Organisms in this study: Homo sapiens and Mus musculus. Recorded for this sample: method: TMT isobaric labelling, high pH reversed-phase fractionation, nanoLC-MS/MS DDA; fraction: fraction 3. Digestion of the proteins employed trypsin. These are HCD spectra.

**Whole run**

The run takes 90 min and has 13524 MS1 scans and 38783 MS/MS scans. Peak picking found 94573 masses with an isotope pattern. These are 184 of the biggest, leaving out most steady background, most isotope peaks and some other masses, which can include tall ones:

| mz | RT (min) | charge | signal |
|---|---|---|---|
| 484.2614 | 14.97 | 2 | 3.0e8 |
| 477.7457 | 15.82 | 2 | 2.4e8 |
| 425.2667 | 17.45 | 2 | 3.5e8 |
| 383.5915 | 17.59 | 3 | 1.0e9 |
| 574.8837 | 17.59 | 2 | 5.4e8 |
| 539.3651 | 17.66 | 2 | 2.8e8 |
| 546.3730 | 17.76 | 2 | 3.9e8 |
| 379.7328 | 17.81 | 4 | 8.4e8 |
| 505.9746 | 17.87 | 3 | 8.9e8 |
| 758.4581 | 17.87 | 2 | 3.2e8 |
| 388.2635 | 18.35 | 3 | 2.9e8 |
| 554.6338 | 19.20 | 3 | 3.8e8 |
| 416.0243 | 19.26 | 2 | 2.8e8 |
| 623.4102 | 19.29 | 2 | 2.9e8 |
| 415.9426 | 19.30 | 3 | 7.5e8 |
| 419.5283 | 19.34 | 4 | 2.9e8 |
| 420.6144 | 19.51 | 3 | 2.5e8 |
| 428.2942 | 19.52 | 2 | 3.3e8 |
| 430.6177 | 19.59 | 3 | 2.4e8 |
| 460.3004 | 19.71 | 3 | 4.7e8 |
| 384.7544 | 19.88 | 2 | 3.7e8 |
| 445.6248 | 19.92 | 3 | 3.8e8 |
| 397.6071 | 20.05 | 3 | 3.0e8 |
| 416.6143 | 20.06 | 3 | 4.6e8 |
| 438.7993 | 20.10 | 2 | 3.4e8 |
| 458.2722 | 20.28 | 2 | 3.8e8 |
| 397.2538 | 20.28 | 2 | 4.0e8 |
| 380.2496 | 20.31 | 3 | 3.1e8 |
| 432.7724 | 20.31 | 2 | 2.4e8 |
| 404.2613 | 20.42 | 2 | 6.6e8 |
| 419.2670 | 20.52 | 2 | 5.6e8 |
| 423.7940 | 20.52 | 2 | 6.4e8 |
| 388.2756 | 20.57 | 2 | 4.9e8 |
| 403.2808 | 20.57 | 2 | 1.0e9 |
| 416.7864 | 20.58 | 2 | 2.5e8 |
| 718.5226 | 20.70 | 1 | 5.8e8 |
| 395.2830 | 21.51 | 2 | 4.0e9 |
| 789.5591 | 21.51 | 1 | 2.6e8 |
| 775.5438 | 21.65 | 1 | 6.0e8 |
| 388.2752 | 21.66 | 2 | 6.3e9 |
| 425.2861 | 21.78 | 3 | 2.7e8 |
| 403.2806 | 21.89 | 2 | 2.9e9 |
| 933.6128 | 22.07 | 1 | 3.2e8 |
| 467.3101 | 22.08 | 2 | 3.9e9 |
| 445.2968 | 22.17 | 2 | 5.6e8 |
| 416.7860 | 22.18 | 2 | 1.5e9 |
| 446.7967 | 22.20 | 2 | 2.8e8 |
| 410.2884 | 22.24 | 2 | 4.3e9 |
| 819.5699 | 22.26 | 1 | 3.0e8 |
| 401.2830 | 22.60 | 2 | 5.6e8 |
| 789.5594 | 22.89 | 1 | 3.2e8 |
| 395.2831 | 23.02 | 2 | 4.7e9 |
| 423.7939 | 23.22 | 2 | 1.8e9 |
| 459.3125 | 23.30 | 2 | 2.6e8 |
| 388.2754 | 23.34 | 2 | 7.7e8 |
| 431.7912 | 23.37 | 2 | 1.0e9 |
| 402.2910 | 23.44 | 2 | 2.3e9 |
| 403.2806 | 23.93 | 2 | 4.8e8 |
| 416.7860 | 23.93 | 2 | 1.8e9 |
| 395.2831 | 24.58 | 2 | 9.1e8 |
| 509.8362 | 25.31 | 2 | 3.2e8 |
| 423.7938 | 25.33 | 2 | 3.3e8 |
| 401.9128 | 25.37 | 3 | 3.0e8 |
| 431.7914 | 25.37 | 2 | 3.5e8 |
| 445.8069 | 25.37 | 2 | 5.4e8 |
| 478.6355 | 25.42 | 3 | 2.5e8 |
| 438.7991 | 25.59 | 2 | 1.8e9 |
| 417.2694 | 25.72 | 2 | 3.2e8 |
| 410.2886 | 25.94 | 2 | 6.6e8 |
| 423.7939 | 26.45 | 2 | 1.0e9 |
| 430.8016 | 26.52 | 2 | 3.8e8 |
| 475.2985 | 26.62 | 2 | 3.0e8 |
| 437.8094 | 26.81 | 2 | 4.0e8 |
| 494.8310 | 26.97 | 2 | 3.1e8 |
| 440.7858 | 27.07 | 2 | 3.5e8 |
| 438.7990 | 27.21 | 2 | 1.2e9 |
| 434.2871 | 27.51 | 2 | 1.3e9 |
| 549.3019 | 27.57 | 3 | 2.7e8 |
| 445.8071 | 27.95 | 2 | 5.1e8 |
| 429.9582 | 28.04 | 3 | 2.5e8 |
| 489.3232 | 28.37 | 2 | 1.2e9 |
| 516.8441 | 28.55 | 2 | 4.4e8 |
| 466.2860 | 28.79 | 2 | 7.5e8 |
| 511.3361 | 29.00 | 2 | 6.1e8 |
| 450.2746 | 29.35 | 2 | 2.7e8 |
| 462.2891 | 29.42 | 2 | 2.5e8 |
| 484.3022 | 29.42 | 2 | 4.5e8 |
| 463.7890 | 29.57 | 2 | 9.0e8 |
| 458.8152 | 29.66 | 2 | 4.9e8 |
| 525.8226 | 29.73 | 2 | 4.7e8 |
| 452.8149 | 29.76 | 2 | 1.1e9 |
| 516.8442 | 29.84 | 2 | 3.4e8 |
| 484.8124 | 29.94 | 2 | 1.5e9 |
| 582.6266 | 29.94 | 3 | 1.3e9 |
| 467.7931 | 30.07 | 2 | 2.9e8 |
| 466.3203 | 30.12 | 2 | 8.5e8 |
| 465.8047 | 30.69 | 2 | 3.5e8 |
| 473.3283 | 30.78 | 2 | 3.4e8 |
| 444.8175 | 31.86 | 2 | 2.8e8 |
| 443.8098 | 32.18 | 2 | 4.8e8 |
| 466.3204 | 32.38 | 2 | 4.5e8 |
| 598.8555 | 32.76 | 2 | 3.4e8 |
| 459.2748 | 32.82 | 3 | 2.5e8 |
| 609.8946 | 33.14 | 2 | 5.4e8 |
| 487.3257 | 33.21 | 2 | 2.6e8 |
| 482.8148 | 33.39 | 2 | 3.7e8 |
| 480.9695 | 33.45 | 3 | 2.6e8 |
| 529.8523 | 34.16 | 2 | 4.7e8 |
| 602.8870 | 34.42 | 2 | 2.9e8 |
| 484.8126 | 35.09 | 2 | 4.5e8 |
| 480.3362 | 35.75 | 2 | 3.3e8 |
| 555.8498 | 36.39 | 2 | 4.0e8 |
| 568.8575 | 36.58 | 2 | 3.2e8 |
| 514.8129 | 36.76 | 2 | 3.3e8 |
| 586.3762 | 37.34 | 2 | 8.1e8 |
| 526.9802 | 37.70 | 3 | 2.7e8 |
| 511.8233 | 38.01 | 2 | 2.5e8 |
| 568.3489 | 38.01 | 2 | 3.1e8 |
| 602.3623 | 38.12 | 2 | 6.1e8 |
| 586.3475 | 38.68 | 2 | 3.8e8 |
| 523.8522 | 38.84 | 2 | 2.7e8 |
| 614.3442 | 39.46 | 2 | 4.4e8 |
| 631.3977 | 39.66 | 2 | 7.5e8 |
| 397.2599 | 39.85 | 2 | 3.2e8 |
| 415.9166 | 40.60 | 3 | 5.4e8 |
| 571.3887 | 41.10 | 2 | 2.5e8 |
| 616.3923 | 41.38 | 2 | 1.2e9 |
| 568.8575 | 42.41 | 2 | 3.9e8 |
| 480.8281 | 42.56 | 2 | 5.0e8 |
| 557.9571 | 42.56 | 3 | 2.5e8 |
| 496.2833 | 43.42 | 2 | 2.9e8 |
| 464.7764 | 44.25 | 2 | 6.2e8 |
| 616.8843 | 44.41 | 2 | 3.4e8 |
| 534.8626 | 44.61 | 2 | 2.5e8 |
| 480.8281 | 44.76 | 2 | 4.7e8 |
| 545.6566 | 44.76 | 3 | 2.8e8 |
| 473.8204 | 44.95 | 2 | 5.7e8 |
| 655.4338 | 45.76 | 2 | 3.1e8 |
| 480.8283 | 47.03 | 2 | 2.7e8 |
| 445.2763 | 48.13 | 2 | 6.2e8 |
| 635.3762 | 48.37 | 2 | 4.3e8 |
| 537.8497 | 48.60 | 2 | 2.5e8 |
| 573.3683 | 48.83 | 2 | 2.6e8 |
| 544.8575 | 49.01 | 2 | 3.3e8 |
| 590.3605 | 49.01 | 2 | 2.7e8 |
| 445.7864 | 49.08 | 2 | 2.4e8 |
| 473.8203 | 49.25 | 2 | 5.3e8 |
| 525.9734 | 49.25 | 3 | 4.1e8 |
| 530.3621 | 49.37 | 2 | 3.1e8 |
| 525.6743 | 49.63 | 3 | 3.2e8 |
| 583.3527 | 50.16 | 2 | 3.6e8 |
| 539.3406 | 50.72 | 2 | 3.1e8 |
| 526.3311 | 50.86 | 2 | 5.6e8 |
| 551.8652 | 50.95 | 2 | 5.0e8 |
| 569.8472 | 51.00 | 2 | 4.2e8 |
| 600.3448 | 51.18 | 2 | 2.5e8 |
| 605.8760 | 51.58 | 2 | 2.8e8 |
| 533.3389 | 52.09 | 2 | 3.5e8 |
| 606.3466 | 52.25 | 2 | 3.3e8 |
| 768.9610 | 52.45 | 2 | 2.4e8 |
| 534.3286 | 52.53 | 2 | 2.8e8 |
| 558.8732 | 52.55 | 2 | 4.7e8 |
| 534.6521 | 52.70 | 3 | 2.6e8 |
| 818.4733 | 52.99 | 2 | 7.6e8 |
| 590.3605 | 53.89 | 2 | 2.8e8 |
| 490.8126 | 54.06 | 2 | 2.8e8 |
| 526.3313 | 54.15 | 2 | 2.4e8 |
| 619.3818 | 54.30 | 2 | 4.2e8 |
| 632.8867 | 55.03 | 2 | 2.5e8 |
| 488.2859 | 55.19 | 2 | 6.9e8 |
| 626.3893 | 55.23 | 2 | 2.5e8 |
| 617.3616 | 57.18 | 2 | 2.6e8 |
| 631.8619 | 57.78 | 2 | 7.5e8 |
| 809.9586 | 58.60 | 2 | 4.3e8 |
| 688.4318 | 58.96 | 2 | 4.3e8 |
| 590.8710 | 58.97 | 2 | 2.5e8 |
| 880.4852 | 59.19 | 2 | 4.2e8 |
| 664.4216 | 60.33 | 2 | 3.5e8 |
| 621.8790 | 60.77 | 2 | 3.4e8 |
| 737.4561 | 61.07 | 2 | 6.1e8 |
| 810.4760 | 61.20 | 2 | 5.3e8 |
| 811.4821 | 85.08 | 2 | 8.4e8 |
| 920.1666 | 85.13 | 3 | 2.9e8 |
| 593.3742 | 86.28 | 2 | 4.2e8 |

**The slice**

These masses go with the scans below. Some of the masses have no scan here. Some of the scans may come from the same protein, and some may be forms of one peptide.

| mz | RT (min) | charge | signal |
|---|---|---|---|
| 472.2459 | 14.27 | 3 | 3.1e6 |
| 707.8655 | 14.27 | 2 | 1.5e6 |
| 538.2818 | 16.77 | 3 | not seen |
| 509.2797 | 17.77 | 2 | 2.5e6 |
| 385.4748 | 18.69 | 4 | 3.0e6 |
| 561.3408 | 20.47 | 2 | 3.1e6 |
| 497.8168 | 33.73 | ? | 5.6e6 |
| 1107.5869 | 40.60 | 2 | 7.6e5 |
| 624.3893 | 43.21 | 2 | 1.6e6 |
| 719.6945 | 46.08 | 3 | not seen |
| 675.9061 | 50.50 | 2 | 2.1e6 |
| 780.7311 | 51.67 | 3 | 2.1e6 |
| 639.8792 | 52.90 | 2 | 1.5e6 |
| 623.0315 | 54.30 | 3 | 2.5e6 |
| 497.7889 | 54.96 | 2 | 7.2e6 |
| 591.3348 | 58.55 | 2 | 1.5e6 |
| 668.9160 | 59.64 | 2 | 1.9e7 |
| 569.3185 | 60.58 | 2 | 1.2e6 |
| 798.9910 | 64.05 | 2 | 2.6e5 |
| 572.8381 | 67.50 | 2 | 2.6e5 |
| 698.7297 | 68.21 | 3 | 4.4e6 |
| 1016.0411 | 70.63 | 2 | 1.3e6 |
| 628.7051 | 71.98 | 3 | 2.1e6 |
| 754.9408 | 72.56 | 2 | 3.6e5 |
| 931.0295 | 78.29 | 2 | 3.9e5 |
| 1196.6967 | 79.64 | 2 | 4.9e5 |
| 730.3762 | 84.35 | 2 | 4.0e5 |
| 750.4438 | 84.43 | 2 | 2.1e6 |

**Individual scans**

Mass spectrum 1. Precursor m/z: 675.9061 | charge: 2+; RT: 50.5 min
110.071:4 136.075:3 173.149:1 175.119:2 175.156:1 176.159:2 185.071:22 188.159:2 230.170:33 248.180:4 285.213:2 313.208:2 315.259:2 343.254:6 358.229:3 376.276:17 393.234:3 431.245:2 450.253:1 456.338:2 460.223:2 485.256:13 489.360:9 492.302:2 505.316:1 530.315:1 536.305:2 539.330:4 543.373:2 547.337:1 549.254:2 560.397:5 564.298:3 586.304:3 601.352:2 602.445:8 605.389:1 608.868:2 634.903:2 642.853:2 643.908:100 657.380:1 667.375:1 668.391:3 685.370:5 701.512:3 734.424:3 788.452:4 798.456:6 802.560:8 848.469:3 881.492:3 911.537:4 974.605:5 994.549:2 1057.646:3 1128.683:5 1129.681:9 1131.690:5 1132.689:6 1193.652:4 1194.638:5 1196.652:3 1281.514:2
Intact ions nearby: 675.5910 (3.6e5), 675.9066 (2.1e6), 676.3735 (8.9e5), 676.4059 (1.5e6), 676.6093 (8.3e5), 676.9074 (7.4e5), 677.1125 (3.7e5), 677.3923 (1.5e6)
Proposed peptides:
1. (tmt)-M(ox)GDTVLLK(tmt) (confidence 90%)
Protein: Netrin receptor DCC (Dcc, P70211)
Identified fragments: {"376.276": "y1", "489.360": "y2", "602.445": "y3", "701.512": "y4", "802.560": "y5", "974.605": "y7", "549.254": "b3", "485.256": "b3-CH4SO", "586.304": "b4-CH4SO", "685.370": "b5-CH4SO", "798.456": "b6-CH4SO", "911.537": "b7-CH4SO", "643.908": "p-CH4SO++", "230.170": "cleaved tag"}

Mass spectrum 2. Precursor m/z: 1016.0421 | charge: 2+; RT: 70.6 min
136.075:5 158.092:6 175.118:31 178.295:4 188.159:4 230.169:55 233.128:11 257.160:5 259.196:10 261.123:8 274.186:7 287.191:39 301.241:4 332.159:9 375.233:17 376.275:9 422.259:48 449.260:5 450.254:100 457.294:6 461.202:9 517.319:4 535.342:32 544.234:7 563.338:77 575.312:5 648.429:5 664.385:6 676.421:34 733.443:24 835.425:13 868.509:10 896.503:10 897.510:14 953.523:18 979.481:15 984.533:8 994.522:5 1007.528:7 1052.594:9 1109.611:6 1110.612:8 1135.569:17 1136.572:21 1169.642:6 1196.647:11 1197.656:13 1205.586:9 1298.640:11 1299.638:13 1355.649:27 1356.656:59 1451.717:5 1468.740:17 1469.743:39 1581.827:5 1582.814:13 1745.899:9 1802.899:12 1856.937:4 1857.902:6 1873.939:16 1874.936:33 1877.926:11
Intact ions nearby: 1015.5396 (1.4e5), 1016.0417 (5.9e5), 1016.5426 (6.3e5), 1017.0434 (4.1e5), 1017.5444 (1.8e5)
Proposed peptides:
1. (tmt)-GYIIGYGVGSPYAETVR (confidence 99%)
Protein: Netrin receptor DCC (Dcc, P70211)
Identified fragments: {"175.118": "y1", "274.186": "y2", "375.233": "y3", "575.312": "y5", "835.425": "y7", "979.481": "y9", "1135.569": "y11", "1298.640": "y12", "1355.649": "y13", "1468.740": "y14", "1581.827": "y15", "287.191": "b1", "450.254": "b2", "563.338": "b3", "676.421": "b4", "733.443": "b5", "896.503": "b6", "953.523": "b7", "1052.594": "b8", "1109.611": "b9", "1196.647": "b10", "158.092": "y1-NH3", "257.160": "y2-NH3", "1451.717": "y14-NH3", "259.196": "a1", "422.259": "a2", "535.342": "a3", "648.429": "a4", "868.509": "a6", "1007.528": "p-NH3++", "233.128": "int PY-CO", "261.123": "int PY", "332.159": "int PYA", "461.202": "int PYAE", "136.075": "imm. Y", "230.169": "cleaved tag", "1136.572": "y11 isotope", "1197.656": "b10 isotope", "1299.638": "y12 isotope"}

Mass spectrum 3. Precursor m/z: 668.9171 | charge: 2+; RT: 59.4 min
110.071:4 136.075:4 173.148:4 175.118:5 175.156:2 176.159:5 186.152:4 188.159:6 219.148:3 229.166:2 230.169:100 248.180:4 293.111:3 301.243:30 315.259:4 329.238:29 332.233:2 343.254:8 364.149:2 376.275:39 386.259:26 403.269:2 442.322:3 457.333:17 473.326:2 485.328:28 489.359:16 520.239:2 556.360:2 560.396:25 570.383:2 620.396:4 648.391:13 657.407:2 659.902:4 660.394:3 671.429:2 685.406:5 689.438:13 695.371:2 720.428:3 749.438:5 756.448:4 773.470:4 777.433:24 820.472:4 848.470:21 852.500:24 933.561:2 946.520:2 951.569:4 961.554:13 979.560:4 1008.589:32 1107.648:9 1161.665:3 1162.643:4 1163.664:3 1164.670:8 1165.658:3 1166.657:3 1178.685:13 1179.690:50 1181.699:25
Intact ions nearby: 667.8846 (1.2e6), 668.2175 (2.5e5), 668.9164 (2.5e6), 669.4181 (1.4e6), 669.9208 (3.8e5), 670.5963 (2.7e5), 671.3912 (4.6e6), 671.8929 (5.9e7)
Proposed peptides:
1. (tmt)-VGVYEALK(tmt) (confidence 99%)
Protein: Malate dehydrogenase, cytoplasmic (Mdh1, P14152)
Identified fragments: {"376.275": "y1", "489.359": "y2", "560.396": "y3", "689.438": "y4", "852.500": "y5", "951.569": "y6", "1008.589": "y7", "329.238": "b1", "386.259": "b2", "485.328": "b3", "648.391": "b4", "777.433": "b5", "848.470": "b6", "961.554": "b7", "671.429": "y4-H2O", "933.561": "y6-H2O", "301.243": "a1", "457.333": "a3", "620.396": "a4", "749.438": "a5", "820.472": "a6", "293.111": "int YE", "364.149": "int YEA", "136.075": "imm. Y", "230.169": "cleaved tag"}

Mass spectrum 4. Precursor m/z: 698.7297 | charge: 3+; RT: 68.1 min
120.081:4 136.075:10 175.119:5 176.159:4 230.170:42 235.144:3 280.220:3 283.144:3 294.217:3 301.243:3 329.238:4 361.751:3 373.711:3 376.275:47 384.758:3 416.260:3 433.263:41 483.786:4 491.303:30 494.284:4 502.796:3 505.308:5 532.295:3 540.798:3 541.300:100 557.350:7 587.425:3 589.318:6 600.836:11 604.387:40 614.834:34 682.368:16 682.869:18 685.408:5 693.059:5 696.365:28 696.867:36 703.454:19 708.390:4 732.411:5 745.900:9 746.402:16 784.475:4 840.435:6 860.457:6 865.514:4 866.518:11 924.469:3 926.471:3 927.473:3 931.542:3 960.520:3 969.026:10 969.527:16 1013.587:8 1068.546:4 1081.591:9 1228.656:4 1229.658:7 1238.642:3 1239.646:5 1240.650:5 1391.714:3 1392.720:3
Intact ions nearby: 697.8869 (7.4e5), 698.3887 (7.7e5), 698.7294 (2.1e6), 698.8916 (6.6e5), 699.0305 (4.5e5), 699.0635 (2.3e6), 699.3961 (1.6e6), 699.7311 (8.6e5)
Proposed peptides:
1. (tmt)-K(tmt)YDTDFYVLDK(tmt) (confidence 99%)
Protein: Aspartate--tRNA ligase, cytoplasmic (Dars1, Q922B2)
Identified fragments: {"376.275": "y1", "491.303": "y2", "604.387": "y3", "703.454": "y4", "866.518": "y5", "1013.587": "y6", "1229.658": "y8", "587.425": "b1", "294.217": "b1++", "865.514": "b3", "433.263": "b3++", "483.786": "b4++", "1081.591": "b5", "541.300": "b5++", "1228.656": "b6", "614.834": "b6++", "1391.714": "b7", "696.365": "b7++", "745.900": "b8++", "532.295": "b5-H2O++", "693.059": "p-NH3+++", "120.081": "imm. F", "136.075": "imm. Y", "230.170": "cleaved tag", "696.867": "b7++ isotope", "1392.720": "b7 isotope"}

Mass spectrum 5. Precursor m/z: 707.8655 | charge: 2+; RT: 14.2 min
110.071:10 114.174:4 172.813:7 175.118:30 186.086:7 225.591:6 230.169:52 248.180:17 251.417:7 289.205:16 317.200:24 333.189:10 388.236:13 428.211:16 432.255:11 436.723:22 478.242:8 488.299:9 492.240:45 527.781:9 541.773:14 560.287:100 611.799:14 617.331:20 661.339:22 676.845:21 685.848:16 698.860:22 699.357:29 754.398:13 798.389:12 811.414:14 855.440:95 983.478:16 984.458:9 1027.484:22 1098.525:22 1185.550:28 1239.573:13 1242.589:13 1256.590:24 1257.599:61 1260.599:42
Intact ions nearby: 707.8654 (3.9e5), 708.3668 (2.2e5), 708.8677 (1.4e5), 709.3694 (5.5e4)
Proposed peptides:
1. (tmt)-SAGDTHGQVGTR (confidence 99%)
Protein: Activin receptor type-2A (Acvr2a, P27038)
Identified fragments: {"175.118": "y1", "333.189": "y3", "432.255": "y4", "617.331": "y6", "754.398": "y7", "855.440": "y8", "1027.484": "y10", "1098.525": "y11", "317.200": "b1", "388.236": "b2", "560.287": "b4", "661.339": "b5", "798.389": "b6", "428.211": "b7++", "983.478": "b8", "492.240": "b8++", "541.773": "b9++", "611.799": "b11-H2O++", "289.205": "a1", "698.860": "p-H2O++", "699.357": "p-NH3++", "186.086": "int GQ", "110.071": "imm. H", "230.169": "cleaved tag"}

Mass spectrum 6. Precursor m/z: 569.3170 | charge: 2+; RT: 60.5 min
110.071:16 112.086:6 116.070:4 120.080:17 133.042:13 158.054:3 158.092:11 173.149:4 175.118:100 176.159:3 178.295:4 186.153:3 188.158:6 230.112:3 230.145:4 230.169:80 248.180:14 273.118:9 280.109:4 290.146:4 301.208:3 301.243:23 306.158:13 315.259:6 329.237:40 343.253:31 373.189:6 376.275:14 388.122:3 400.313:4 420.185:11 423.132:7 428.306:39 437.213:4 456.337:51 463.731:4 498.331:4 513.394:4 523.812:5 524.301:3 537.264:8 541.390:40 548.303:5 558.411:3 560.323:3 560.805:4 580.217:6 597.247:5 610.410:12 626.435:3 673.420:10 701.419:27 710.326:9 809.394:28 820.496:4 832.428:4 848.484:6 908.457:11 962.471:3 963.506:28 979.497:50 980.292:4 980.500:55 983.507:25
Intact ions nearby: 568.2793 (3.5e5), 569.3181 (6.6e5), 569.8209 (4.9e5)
Proposed peptides:
1. (tmt)-VVLC(cam)FDR (confidence 99%)
Protein: Lysine-specific histone demethylase 1A (Kdm1a, Q6ZQ88)
Identified fragments: {"175.118": "y1", "290.146": "y2", "437.213": "y3", "597.247": "y4", "710.326": "y5", "809.394": "y6", "329.237": "b1", "428.306": "b2", "541.390": "b3", "701.419": "b4", "848.484": "b5", "963.506": "b6", "158.092": "y1-NH3", "273.118": "y2-NH3", "420.185": "y3-NH3", "580.217": "y4-NH3", "301.243": "a1", "400.313": "a2", "513.394": "a3", "673.420": "a4", "820.496": "a5", "560.805": "p-NH3++", "373.189": "int VLC(cam)", "423.132": "int C(cam)FD", "112.086": "imm. R-NH3", "120.080": "imm. F", "133.042": "imm. C(cam)", "230.169": "cleaved tag"}

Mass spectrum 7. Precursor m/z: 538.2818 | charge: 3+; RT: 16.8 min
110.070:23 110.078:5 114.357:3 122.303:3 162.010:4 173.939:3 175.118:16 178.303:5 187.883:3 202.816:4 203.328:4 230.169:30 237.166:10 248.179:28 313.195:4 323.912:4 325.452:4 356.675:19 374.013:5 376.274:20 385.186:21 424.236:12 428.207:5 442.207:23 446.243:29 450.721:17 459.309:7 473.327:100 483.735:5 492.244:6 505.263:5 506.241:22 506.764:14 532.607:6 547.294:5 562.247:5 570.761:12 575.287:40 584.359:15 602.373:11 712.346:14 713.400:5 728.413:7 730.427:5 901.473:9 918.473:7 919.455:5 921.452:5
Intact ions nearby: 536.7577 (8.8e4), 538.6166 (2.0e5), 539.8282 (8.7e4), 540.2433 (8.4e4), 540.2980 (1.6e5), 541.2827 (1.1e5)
Proposed peptides:
1. (tmt)-TDEHGNQEPK(tmt) (confidence 99%)
Protein: Zinc finger protein 281 (Znf281, Q99LI5)
Identified fragments: {"376.274": "y1", "473.327": "y2", "237.166": "y2++", "602.373": "y3", "730.427": "y4", "428.207": "y9+++", "446.243": "b2", "575.287": "b3", "712.346": "b4", "356.675": "b4++", "385.186": "b5++", "442.207": "b6++", "506.241": "b7++", "570.761": "b8++", "584.359": "y3-H2O", "713.400": "y4-NH3", "562.247": "b8-NH3++", "547.294": "a3", "532.607": "p-NH3+++", "110.070": "imm. H", "230.169": "cleaved tag"}

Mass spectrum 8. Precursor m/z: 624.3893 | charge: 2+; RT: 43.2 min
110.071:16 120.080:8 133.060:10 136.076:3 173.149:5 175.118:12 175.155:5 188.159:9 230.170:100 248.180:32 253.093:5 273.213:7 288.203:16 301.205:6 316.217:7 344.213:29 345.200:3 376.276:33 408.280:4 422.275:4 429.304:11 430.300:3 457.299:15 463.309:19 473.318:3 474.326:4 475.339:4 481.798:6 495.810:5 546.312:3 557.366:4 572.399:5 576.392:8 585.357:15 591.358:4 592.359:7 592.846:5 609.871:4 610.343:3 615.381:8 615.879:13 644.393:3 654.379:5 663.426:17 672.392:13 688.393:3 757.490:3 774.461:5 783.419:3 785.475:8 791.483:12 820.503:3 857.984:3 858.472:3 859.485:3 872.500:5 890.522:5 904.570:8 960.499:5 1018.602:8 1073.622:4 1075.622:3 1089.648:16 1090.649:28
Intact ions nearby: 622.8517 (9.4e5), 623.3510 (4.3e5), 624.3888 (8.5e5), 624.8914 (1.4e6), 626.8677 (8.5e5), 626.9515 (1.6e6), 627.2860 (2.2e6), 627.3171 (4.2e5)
Proposed peptides:
1. (tmt)-NLQSLSK(tmt) (confidence 99%)
Protein: Mediator of RNA polymerase II transcription subunit 13 (Med13, Q5SWW4)
Identified fragments: {"376.276": "y1", "463.309": "y2", "576.392": "y3", "663.426": "y4", "791.483": "y5", "904.570": "y6", "344.213": "b1", "457.299": "b2", "585.357": "b3", "672.392": "b4", "785.475": "b5", "872.500": "b6", "774.461": "y5-NH3", "654.379": "b4-H2O", "316.217": "a1", "429.304": "a2", "557.366": "a3", "644.393": "a4", "615.381": "p-H2O++", "615.879": "p-NH3++", "230.170": "cleaved tag"}

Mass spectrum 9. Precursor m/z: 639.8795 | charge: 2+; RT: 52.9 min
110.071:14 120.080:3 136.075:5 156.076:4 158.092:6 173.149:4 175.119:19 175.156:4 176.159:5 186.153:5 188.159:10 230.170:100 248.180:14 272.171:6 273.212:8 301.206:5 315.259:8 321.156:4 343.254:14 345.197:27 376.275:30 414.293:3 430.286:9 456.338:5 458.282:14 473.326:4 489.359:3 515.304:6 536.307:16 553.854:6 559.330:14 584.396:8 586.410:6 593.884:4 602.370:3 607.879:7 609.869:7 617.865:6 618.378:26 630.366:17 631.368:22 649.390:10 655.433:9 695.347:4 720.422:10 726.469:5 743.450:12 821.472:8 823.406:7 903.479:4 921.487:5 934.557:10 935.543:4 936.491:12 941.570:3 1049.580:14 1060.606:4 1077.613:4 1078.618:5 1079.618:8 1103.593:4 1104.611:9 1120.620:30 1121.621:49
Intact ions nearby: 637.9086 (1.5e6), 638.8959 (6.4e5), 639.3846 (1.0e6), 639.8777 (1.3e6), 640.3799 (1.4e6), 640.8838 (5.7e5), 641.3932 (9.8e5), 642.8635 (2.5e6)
Proposed peptides:
1. (tmt)-DLTALC(cam)K(tmt) (confidence 99%)
Protein: Lysine-specific histone demethylase 1A (Kdm1a, Q6ZQ88)
Identified fragments: {"376.275": "y1", "536.307": "y2", "649.390": "y3", "720.422": "y4", "821.472": "y5", "934.557": "y6", "345.197": "b1", "458.282": "b2", "559.330": "b3", "630.366": "b4", "743.450": "b5", "903.479": "b6", "430.286": "a2", "602.370": "a4", "631.368": "p-NH3++", "230.170": "cleaved tag"}
Probably co-isolated: (tmt)-LLQAATNYR, 2+, precursor 639.87. Ions: y1 175.119, b2 456.338, b3 584.396, b4 655.433, y6 695.347, b5 726.469, y7 823.406, y8 936.491

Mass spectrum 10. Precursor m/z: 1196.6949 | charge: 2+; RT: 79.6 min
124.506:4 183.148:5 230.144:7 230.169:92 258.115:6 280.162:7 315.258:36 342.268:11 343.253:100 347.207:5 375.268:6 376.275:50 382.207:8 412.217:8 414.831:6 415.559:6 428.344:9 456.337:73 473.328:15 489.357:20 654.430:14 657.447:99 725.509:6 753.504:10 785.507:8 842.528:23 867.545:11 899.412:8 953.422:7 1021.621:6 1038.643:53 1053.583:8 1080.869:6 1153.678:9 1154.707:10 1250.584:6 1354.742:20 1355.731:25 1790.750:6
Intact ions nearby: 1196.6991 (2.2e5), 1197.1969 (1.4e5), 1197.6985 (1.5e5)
Proposed peptides:
1. (tmt)-ILPTVNGESVDPVGQPALK(tmt) (confidence 99%)
Protein: Activator of 90 kDa heat shock protein ATPase homolog 1 (Ahsa1, Q8BK64)
Identified fragments: {"376.275": "y1", "489.357": "y2", "657.447": "y4", "785.507": "y5", "842.528": "y6", "1038.643": "y8", "1153.678": "y9", "343.253": "b1", "456.337": "b2", "654.430": "b4", "753.504": "b5", "867.545": "b6", "1354.742": "b11", "1021.621": "y8-NH3", "315.258": "a1", "428.344": "a2", "725.509": "a5", "382.207": "int PVGQ", "412.217": "int PTVN", "230.169": "cleaved tag"}

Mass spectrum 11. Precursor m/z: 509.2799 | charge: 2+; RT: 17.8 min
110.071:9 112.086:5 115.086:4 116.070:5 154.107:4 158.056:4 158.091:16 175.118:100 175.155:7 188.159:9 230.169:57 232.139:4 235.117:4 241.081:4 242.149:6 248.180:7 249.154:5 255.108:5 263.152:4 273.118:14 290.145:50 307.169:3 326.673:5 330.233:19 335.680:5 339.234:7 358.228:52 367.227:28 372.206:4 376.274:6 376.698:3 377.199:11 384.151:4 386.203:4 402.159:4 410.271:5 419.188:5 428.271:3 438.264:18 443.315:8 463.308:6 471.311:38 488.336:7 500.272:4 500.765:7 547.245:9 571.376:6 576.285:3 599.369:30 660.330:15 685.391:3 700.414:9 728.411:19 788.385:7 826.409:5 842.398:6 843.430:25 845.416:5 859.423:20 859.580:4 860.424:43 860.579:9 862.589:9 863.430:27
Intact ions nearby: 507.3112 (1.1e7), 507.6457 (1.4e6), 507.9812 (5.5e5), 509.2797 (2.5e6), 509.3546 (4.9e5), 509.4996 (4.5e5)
Proposed peptides:
1. (tmt)-QLAGEDR (confidence 90%)
Protein: Myelin transcription factor 1-like protein (Myt1l, P97500)
Identified fragments: {"175.118": "y1", "290.145": "y2", "419.188": "y3", "547.245": "y5", "660.330": "y6", "358.228": "b1", "471.311": "b2", "599.369": "b4", "728.411": "b5", "843.430": "b6", "158.091": "y1-NH3", "273.118": "y2-NH3", "402.159": "y3-NH3", "826.409": "b6-NH3", "330.233": "a1", "443.315": "a2", "571.376": "a4", "700.414": "a5", "500.272": "p-H2O++", "500.765": "p-NH3++", "242.149": "int LAG", "112.086": "imm. R-NH3", "230.169": "cleaved tag"}

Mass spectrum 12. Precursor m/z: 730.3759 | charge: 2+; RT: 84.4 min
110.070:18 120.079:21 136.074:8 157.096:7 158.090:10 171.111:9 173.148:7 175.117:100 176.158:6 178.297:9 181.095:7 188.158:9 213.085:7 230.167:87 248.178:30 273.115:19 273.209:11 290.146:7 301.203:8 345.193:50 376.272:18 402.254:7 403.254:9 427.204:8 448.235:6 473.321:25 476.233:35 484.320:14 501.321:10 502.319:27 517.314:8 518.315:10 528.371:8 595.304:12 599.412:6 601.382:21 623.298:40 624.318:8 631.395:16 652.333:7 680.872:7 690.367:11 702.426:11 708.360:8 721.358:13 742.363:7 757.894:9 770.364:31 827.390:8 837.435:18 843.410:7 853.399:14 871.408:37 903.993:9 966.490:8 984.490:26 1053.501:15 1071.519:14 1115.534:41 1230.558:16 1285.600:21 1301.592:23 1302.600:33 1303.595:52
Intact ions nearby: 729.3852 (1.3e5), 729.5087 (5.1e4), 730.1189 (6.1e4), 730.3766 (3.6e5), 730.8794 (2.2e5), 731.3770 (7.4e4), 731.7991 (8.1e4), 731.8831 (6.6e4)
Proposed peptides:
1. (tmt)-DMFFTLSVDR (confidence 99%)
Protein: Polyisoprenoid diphosphate/phosphate phosphohydrolase PLPP6 (Plpp6, Q9D4F2)
Identified fragments: {"175.117": "y1", "290.146": "y2", "690.367": "y6", "837.435": "y7", "1115.534": "y9", "345.193": "b1", "476.233": "b2", "623.298": "b3", "770.364": "b4", "871.408": "b5", "984.490": "b6", "1071.519": "b7", "1285.600": "b9", "158.090": "y1-NH3", "273.115": "y2-NH3", "853.399": "b5-H2O", "966.490": "b6-H2O", "1053.501": "b7-H2O", "448.235": "a2", "595.304": "a3", "843.410": "a5", "721.358": "p-H2O++", "120.079": "imm. F", "230.167": "cleaved tag"}

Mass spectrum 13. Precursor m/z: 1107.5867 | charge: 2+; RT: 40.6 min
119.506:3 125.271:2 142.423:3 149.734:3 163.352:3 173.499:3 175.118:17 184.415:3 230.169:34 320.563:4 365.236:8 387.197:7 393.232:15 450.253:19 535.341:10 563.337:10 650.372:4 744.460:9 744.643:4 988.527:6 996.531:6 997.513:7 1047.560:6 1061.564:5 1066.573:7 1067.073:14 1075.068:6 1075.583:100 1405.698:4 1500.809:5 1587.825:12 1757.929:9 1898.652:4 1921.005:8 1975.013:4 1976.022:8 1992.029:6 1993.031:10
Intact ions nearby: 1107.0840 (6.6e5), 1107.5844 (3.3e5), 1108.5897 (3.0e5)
Proposed peptides:
1. (tmt)-YGISSM(ox)IQSQEK(tmt)PDR as its M+1 isotope (confidence 99%)
Protein: Aspartate--tRNA ligase, cytoplasmic (Dars1, Q922B2)
Identified fragments: {"175.118": "y1", "387.197": "y3", "744.460": "y4", "393.232": "b1", "450.253": "b2", "563.337": "b3", "650.372": "b4", "997.513": "b7", "365.236": "a1", "535.341": "a3", "230.169": "cleaved tag"}

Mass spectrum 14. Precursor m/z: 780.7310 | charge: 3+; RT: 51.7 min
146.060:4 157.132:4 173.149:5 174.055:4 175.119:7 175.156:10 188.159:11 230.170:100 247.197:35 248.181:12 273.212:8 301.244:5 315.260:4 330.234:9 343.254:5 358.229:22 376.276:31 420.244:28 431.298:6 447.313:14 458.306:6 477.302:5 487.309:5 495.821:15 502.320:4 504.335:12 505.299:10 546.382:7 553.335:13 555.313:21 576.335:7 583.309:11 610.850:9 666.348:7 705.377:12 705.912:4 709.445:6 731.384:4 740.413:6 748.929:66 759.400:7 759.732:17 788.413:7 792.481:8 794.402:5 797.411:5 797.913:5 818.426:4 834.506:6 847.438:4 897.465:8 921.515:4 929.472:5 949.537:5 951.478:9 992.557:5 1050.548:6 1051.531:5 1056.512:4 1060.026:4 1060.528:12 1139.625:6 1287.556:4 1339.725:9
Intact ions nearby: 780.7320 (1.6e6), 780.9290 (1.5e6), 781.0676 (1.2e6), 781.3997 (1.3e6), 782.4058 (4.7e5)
Proposed peptides:
1. (tmt)-W(kyn)YM(ox)QFDDDEK(tmt)QK(tmt) (confidence 90%)
Protein: AP-2 complex subunit sigma (Ap2s1, P62743)
Identified fragments: {"376.276": "y1", "504.335": "y2", "431.298": "y3++", "495.821": "y4++", "553.335": "y5++", "610.850": "y6++", "420.244": "b1", "583.309": "b2", "487.309": "y2-NH3", "797.411": "y9-NH3++", "666.348": "b3-CH4SO", "794.402": "b4-CH4SO", "555.313": "a2", "759.400": "p-CH4SO+++", "230.170": "cleaved tag", "759.732": "p-CH4SO+++ isotope", "797.913": "y9-NH3++ isotope"}

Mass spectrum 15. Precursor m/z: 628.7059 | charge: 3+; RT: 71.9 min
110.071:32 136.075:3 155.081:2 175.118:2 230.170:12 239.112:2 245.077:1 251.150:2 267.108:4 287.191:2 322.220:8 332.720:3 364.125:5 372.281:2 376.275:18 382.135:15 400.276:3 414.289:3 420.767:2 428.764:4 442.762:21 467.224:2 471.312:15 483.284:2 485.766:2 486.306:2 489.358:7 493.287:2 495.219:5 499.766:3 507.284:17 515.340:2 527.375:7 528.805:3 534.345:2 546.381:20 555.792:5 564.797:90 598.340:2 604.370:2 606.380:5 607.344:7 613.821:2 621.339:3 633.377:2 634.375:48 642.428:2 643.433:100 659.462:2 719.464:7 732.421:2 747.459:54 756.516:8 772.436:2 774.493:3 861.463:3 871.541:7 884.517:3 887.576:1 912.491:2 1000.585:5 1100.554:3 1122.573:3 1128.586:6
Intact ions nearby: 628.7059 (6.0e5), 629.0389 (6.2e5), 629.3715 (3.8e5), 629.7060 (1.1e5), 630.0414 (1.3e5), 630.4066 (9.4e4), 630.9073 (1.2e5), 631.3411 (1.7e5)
Proposed peptides:
1. (tmt)-GLAYLHEDIPGLK(tmt) (confidence 99%)
Protein: Activin receptor type-2A (Acvr2a, P27038)
Identified fragments: {"376.275": "y1", "489.358": "y2", "546.381": "y3", "643.433": "y4", "322.220": "y4++", "756.516": "y5", "871.541": "y6", "1000.585": "y7", "287.191": "b1", "400.276": "b2", "471.312": "b3", "634.375": "b4", "747.459": "b5", "884.517": "b6", "442.762": "b6++", "507.284": "b7++", "1128.586": "b8", "564.797": "b8++", "621.339": "b9++", "555.792": "b8-H2O++", "372.281": "a2", "606.380": "a4", "719.464": "a5", "155.081": "int PG", "239.112": "int HE-CO", "245.077": "int ED", "251.150": "int LH", "267.108": "int HE", "364.125": "int HED-H2O", "382.135": "int HED", "495.219": "int LHED", "110.071": "imm. H", "136.075": "imm. Y", "230.170": "cleaved tag"}

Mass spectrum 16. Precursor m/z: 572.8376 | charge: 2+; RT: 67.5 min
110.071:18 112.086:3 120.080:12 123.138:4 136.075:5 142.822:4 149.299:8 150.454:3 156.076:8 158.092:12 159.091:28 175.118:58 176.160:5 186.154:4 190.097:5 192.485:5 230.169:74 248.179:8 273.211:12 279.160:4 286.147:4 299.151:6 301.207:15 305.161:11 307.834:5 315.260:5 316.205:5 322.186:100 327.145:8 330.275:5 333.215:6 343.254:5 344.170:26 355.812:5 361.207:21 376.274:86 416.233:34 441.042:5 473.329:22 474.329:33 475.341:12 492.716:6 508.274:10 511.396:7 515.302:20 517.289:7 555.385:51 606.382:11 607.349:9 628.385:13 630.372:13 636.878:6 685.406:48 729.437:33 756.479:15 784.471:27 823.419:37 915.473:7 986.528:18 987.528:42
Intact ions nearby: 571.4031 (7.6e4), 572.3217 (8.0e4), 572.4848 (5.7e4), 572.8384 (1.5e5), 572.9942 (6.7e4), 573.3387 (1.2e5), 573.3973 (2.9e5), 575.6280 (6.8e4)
Proposed peptides:
1. (tmt)-ADVLGVWR (confidence 99%)
Protein: Mediator of RNA polymerase II transcription subunit 13 (Med13, Q5SWW4)
Identified fragments: {"175.118": "y1", "517.289": "y4", "630.372": "y5", "729.437": "y6", "301.207": "b1", "416.233": "b2", "515.302": "b3", "628.385": "b4", "685.406": "b5", "784.471": "b6", "158.092": "y1-NH3", "344.170": "y2-NH3", "273.211": "a1", "756.479": "a6", "112.086": "imm. R-NH3", "159.091": "imm. W", "230.169": "cleaved tag"}

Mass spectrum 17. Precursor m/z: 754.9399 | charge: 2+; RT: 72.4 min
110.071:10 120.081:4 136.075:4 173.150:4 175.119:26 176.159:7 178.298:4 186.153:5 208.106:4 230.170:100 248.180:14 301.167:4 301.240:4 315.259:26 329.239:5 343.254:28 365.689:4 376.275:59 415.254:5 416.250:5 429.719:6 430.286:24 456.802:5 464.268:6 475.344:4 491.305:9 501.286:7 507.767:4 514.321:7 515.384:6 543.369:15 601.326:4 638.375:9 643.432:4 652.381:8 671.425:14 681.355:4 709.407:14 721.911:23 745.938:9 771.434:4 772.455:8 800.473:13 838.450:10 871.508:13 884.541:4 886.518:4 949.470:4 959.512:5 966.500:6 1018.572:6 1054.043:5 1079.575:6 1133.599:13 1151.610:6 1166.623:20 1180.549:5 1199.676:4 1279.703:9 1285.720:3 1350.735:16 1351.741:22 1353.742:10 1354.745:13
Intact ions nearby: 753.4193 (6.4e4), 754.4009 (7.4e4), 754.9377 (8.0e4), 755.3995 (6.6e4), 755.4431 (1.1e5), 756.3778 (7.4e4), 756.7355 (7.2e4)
Proposed peptides:
1. (tmt)-ISLQEAFDK(tmt) (confidence 99%)
Protein: WD repeat-containing protein 7 (Wdr7, Q920I9)
Identified fragments: {"376.275": "y1", "491.305": "y2", "638.375": "y3", "709.407": "y4", "838.450": "y5", "966.500": "y6", "1166.623": "y8", "343.254": "b1", "430.286": "b2", "543.369": "b3", "671.425": "b4", "800.473": "b5", "871.508": "b6", "1018.572": "b7", "1133.599": "b8", "949.470": "y6-NH3", "315.259": "a1", "643.432": "a4", "745.938": "p-H2O++", "120.081": "imm. F", "230.170": "cleaved tag"}

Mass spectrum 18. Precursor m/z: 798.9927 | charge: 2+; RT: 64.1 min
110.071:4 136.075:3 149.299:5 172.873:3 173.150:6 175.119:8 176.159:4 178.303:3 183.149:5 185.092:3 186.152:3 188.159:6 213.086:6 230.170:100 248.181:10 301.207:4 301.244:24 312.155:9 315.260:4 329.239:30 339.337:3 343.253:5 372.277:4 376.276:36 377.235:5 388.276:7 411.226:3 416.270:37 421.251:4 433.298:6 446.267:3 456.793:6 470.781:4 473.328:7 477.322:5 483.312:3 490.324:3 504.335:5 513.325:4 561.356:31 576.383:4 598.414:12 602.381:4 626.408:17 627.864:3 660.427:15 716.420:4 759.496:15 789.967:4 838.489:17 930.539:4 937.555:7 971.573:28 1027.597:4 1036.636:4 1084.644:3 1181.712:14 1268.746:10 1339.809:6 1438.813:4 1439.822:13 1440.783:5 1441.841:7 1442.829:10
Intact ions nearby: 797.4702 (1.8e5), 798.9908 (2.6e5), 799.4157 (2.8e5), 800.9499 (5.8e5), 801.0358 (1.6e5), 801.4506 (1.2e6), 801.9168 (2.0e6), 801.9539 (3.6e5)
Proposed peptides:
1. (tmt)-VSPLPDVVGQK(tmt) (confidence 99%)
Protein: Zinc finger protein 281 (Znf281, Q99LI5)
Identified fragments: {"376.276": "y1", "504.335": "y2", "561.356": "y3", "660.427": "y4", "759.496": "y5", "971.573": "y7", "1181.712": "y9", "1268.746": "y10", "329.239": "b1", "416.270": "b2", "513.325": "b3", "626.408": "b4", "838.489": "b6", "937.555": "b7", "1036.636": "b8", "301.244": "a1", "388.276": "a2", "598.414": "a4", "185.092": "int SP", "213.086": "int PD", "312.155": "int PDV", "411.226": "int PDVV", "230.170": "cleaved tag"}

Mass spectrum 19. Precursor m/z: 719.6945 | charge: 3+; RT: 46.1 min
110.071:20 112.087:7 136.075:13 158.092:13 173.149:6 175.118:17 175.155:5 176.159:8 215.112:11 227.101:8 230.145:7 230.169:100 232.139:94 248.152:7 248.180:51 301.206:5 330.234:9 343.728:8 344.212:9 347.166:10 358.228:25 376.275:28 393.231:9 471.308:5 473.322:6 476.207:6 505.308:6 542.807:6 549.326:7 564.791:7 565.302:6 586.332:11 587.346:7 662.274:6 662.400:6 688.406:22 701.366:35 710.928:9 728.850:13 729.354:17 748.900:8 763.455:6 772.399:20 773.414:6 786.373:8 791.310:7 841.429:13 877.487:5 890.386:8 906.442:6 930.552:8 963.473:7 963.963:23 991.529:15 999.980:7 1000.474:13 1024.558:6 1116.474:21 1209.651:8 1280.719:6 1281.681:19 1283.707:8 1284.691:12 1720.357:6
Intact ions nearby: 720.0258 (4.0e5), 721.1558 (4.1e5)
Proposed peptides:
1. (tmt)-QLDDAIRPEVEGEEDGR (confidence 99%)
Protein: Aspartate--tRNA ligase, cytoplasmic (Dars1, Q922B2)
Identified fragments: {"175.118": "y1", "232.139": "y2", "347.166": "y3", "476.207": "y4", "662.274": "y6", "791.310": "y7", "890.386": "y8", "1116.474": "y10", "728.850": "y13++", "786.373": "y14++", "358.228": "b1", "471.308": "b2", "586.332": "b3", "701.366": "b4", "772.399": "b5", "841.429": "b13++", "963.473": "b15++", "158.092": "y1-NH3", "215.112": "y2-NH3", "1024.558": "b7-NH3", "330.234": "a1", "112.087": "imm. R-NH3", "230.169": "cleaved tag", "729.354": "y13++ isotope"}

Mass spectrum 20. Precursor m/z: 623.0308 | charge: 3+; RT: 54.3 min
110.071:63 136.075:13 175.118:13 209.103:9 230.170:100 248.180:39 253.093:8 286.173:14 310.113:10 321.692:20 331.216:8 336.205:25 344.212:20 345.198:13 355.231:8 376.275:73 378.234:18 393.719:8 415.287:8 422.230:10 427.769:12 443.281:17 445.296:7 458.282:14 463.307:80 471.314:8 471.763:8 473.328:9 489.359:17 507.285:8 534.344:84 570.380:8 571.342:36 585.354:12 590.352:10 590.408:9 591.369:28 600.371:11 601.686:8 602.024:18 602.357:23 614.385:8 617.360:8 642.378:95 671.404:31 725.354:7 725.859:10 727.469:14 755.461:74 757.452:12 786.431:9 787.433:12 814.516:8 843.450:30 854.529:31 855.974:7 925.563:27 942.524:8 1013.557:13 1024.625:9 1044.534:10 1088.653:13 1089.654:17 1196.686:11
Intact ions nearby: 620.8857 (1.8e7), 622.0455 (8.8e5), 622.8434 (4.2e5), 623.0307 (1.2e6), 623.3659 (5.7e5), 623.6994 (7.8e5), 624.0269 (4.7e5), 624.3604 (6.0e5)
Proposed peptides:
1. (tmt)-NVQALVAVGDHASK(tmt) (confidence 99%)
Protein: Aspartate--tRNA ligase, cytoplasmic (Dars1, Q922B2)
Identified fragments: {"376.275": "y1", "463.307": "y2", "534.344": "y3", "671.404": "y4", "336.205": "y4++", "786.431": "y5", "393.719": "y5++", "843.450": "y6", "422.230": "y6++", "942.524": "y7", "471.763": "y7++", "1013.557": "y8", "507.285": "y8++", "344.212": "b1", "443.281": "b2", "571.342": "b3", "642.378": "b4", "755.461": "b5", "854.529": "b6", "925.563": "b7", "1024.625": "b8", "1196.686": "b10", "445.296": "y2-H2O", "415.287": "a2", "614.385": "a4", "727.469": "a5", "617.360": "p-NH3+++", "209.103": "int HA", "253.093": "int DH", "310.113": "int GDH", "355.231": "int ALVA", "110.071": "imm. H", "230.170": "cleaved tag"}

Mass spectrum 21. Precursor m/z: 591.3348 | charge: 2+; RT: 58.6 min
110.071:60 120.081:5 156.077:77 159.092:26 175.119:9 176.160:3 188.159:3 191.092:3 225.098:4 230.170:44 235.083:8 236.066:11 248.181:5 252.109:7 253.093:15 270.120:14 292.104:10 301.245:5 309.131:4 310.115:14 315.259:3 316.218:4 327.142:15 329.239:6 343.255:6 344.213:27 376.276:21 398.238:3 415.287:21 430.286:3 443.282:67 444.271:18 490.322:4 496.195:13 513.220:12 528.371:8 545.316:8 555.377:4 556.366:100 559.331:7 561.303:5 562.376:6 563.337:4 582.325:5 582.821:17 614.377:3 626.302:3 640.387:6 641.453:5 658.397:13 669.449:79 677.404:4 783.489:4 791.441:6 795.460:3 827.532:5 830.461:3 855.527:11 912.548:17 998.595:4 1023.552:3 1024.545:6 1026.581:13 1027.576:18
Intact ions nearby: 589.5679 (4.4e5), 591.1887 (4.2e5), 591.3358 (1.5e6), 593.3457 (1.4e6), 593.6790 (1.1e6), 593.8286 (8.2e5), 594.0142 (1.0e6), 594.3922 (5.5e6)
Proposed peptides:
1. (tmt)-NVIIWGNH (confidence 99%)
Protein: Malate dehydrogenase, cytoplasmic (Mdh1, P14152)
Identified fragments: {"156.077": "y1", "270.120": "y2", "327.142": "y3", "513.220": "y4", "626.302": "y5", "344.213": "b1", "443.282": "b2", "556.366": "b3", "669.449": "b4", "855.527": "b5", "912.548": "b6", "252.109": "y2-H2O", "253.093": "y2-NH3", "309.131": "y3-H2O", "310.115": "y3-NH3", "496.195": "y4-NH3", "316.218": "a1", "415.287": "a2", "528.371": "a3", "641.453": "a4", "827.532": "a5", "582.325": "p-H2O++", "582.821": "p-NH3++", "110.071": "imm. H", "159.092": "imm. W", "230.170": "cleaved tag"}

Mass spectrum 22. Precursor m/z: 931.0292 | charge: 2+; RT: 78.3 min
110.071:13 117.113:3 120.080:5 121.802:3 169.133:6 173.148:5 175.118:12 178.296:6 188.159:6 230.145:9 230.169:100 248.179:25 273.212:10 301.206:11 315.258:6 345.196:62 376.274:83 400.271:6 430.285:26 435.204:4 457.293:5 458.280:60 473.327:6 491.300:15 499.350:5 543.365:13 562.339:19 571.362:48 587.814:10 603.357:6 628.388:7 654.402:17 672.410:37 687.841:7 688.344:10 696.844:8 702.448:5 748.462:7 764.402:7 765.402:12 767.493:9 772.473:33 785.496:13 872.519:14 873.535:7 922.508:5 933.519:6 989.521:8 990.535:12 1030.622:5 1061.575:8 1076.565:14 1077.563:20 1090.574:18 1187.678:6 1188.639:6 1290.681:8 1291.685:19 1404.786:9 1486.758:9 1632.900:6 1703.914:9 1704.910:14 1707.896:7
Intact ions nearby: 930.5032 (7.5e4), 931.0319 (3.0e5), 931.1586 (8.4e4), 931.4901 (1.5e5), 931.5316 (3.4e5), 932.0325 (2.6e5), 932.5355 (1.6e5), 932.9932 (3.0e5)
Proposed peptides:
1. (tmt)-DLITLSGC(cam)PLADK(tmt) (confidence 99%)
Protein: Myelin transcription factor 1-like protein (Myt1l, P97500)
Identified fragments: {"376.274": "y1", "491.300": "y2", "562.339": "y3", "772.473": "y5", "989.521": "y7", "1076.565": "y8", "1290.681": "y10", "345.196": "b1", "458.280": "b2", "571.362": "b3", "672.410": "b4", "785.496": "b5", "872.519": "b6", "654.402": "b4-H2O", "767.493": "b5-H2O", "430.285": "a2", "543.365": "a3", "922.508": "p-NH3++", "230.169": "cleaved tag"}

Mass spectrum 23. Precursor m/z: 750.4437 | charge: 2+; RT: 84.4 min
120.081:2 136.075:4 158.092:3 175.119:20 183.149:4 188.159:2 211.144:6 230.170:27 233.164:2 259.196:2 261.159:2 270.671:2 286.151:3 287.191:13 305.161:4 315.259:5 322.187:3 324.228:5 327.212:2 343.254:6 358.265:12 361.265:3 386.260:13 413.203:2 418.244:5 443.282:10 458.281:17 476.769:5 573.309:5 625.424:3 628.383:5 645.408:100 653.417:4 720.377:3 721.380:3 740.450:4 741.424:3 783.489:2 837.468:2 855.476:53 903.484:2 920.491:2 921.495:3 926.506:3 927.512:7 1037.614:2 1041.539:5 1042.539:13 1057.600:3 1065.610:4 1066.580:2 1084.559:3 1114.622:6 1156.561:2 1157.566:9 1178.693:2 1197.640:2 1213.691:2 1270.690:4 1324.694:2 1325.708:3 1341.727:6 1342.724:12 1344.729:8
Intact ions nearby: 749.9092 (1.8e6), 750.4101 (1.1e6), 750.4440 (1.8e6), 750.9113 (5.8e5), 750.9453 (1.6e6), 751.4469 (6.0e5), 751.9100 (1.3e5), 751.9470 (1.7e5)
Proposed peptides:
1. (tmt)-GVGPLSDPILFR (confidence 99%)
Protein: Netrin receptor DCC (Dcc, P70211)
Identified fragments: {"175.119": "y1", "322.187": "y2", "645.408": "y5", "1057.600": "y9", "1114.622": "y10", "1213.691": "y11", "287.191": "b1", "386.260": "b2", "443.282": "b3", "653.417": "b5", "740.450": "b6", "855.476": "b7", "1065.610": "b9", "1178.693": "b10", "158.092": "y1-NH3", "305.161": "y2-NH3", "418.244": "y3-NH3", "628.383": "y5-NH3", "837.468": "b7-H2O", "259.196": "a1", "358.265": "a2", "625.424": "a5", "1037.614": "a9", "183.149": "int PL-CO", "211.144": "int PL", "233.164": "int LF-CO", "261.159": "int LF", "324.228": "int PIL", "413.203": "int PLSD", "120.081": "imm. F", "230.170": "cleaved tag"}

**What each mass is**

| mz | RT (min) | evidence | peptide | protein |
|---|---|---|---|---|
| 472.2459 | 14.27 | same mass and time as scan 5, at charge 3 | (tmt)-SAGDTHGQVGTR | Acvr2a |
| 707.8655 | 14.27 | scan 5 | (tmt)-SAGDTHGQVGTR | Acvr2a |
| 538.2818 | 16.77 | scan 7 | (tmt)-TDEHGNQEPK(tmt) | Znf281 |
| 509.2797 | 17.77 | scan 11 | (tmt)-QLAGEDR | Myt1l |
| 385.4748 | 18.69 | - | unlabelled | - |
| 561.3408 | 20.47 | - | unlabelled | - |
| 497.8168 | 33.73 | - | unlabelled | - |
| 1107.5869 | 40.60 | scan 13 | (tmt)-YGISSM(ox)IQSQEK(tmt)PDR as its M+1 isotope | Dars1 |
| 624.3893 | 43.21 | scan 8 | (tmt)-NLQSLSK(tmt) | Med13 |
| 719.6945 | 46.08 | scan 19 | (tmt)-QLDDAIRPEVEGEEDGR | Dars1 |
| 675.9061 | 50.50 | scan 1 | (tmt)-M(ox)GDTVLLK(tmt) | Dcc |
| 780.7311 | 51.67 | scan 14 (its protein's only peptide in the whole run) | (tmt)-W(kyn)YM(ox)QFDDDEK(tmt)QK(tmt) | Ap2s1 (rests on one peptide) |
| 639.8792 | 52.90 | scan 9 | (tmt)-DLTALC(cam)K(tmt) | Kdm1a |
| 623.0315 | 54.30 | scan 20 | (tmt)-NVQALVAVGDHASK(tmt) | Dars1 |
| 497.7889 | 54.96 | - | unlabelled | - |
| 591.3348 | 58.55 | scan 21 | (tmt)-NVIIWGNH | Mdh1 |
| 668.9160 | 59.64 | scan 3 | (tmt)-VGVYEALK(tmt) | Mdh1 |
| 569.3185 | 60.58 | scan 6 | (tmt)-VVLC(cam)FDR | Kdm1a |
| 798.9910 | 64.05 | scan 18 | (tmt)-VSPLPDVVGQK(tmt) | Znf281 |
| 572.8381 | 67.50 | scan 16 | (tmt)-ADVLGVWR | Med13 |
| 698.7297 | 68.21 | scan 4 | (tmt)-K(tmt)YDTDFYVLDK(tmt) | Dars1 |
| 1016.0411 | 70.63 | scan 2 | (tmt)-GYIIGYGVGSPYAETVR | Dcc |
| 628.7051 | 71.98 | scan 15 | (tmt)-GLAYLHEDIPGLK(tmt) | Acvr2a |
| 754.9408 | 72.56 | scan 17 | (tmt)-ISLQEAFDK(tmt) | Wdr7 |
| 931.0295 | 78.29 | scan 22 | (tmt)-DLITLSGC(cam)PLADK(tmt) | Myt1l |
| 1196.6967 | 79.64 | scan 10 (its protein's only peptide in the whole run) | (tmt)-ILPTVNGESVDPVGQPALK(tmt) | Ahsa1 (rests on one peptide) |
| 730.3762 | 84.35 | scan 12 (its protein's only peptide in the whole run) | (tmt)-DMFFTLSVDR | Plpp6 (rests on one peptide) |
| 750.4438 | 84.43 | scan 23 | (tmt)-GVGPLSDPILFR | Dcc |

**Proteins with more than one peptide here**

- Scans 1, 2 and 23: 3 peptides of Netrin receptor DCC (Dcc, P70211). These scans cover residues 153-160, 757-773 and 1029-1040 of its 1447 residues.
- Scans 3 and 21: 2 peptides of Malate dehydrogenase, cytoplasmic (Mdh1, P14152). These scans cover residues 180-187 and 207-214 of its 334 residues.
- Scans 4, 13, 19 and 20: 4 peptides of Aspartate--tRNA ligase, cytoplasmic (Dars1, Q922B2). These scans cover residues 29-43, 86-99, 155-171 and 383-393 of its 501 residues.
- Scans 5 and 15: 2 peptides of Activin receptor type-2A (Acvr2a, P27038). These scans cover residues 299-311 and 352-363 of its 513 residues.
- Scans 6 and 9: 2 peptides of Lysine-specific histone demethylase 1A (Kdm1a, Q6ZQ88). These scans cover residues 487-493 and 663-669 of its 853 residues.
- Scans 7 and 18: 2 peptides of Zinc finger protein 281 (Znf281, Q99LI5). These scans cover residues 202-211 and 480-490 of its 893 residues.
- Scans 8 and 16: 2 peptides of Mediator of RNA polymerase II transcription subunit 13 (Med13, Q5SWW4). These scans cover residues 63-70 and 1881-1887 of its 2171 residues.
- Scans 11 and 22: 2 peptides of Myelin transcription factor 1-like protein (Myt1l, P97500). These scans cover residues 473-479 and 879-891 of its 1187 residues.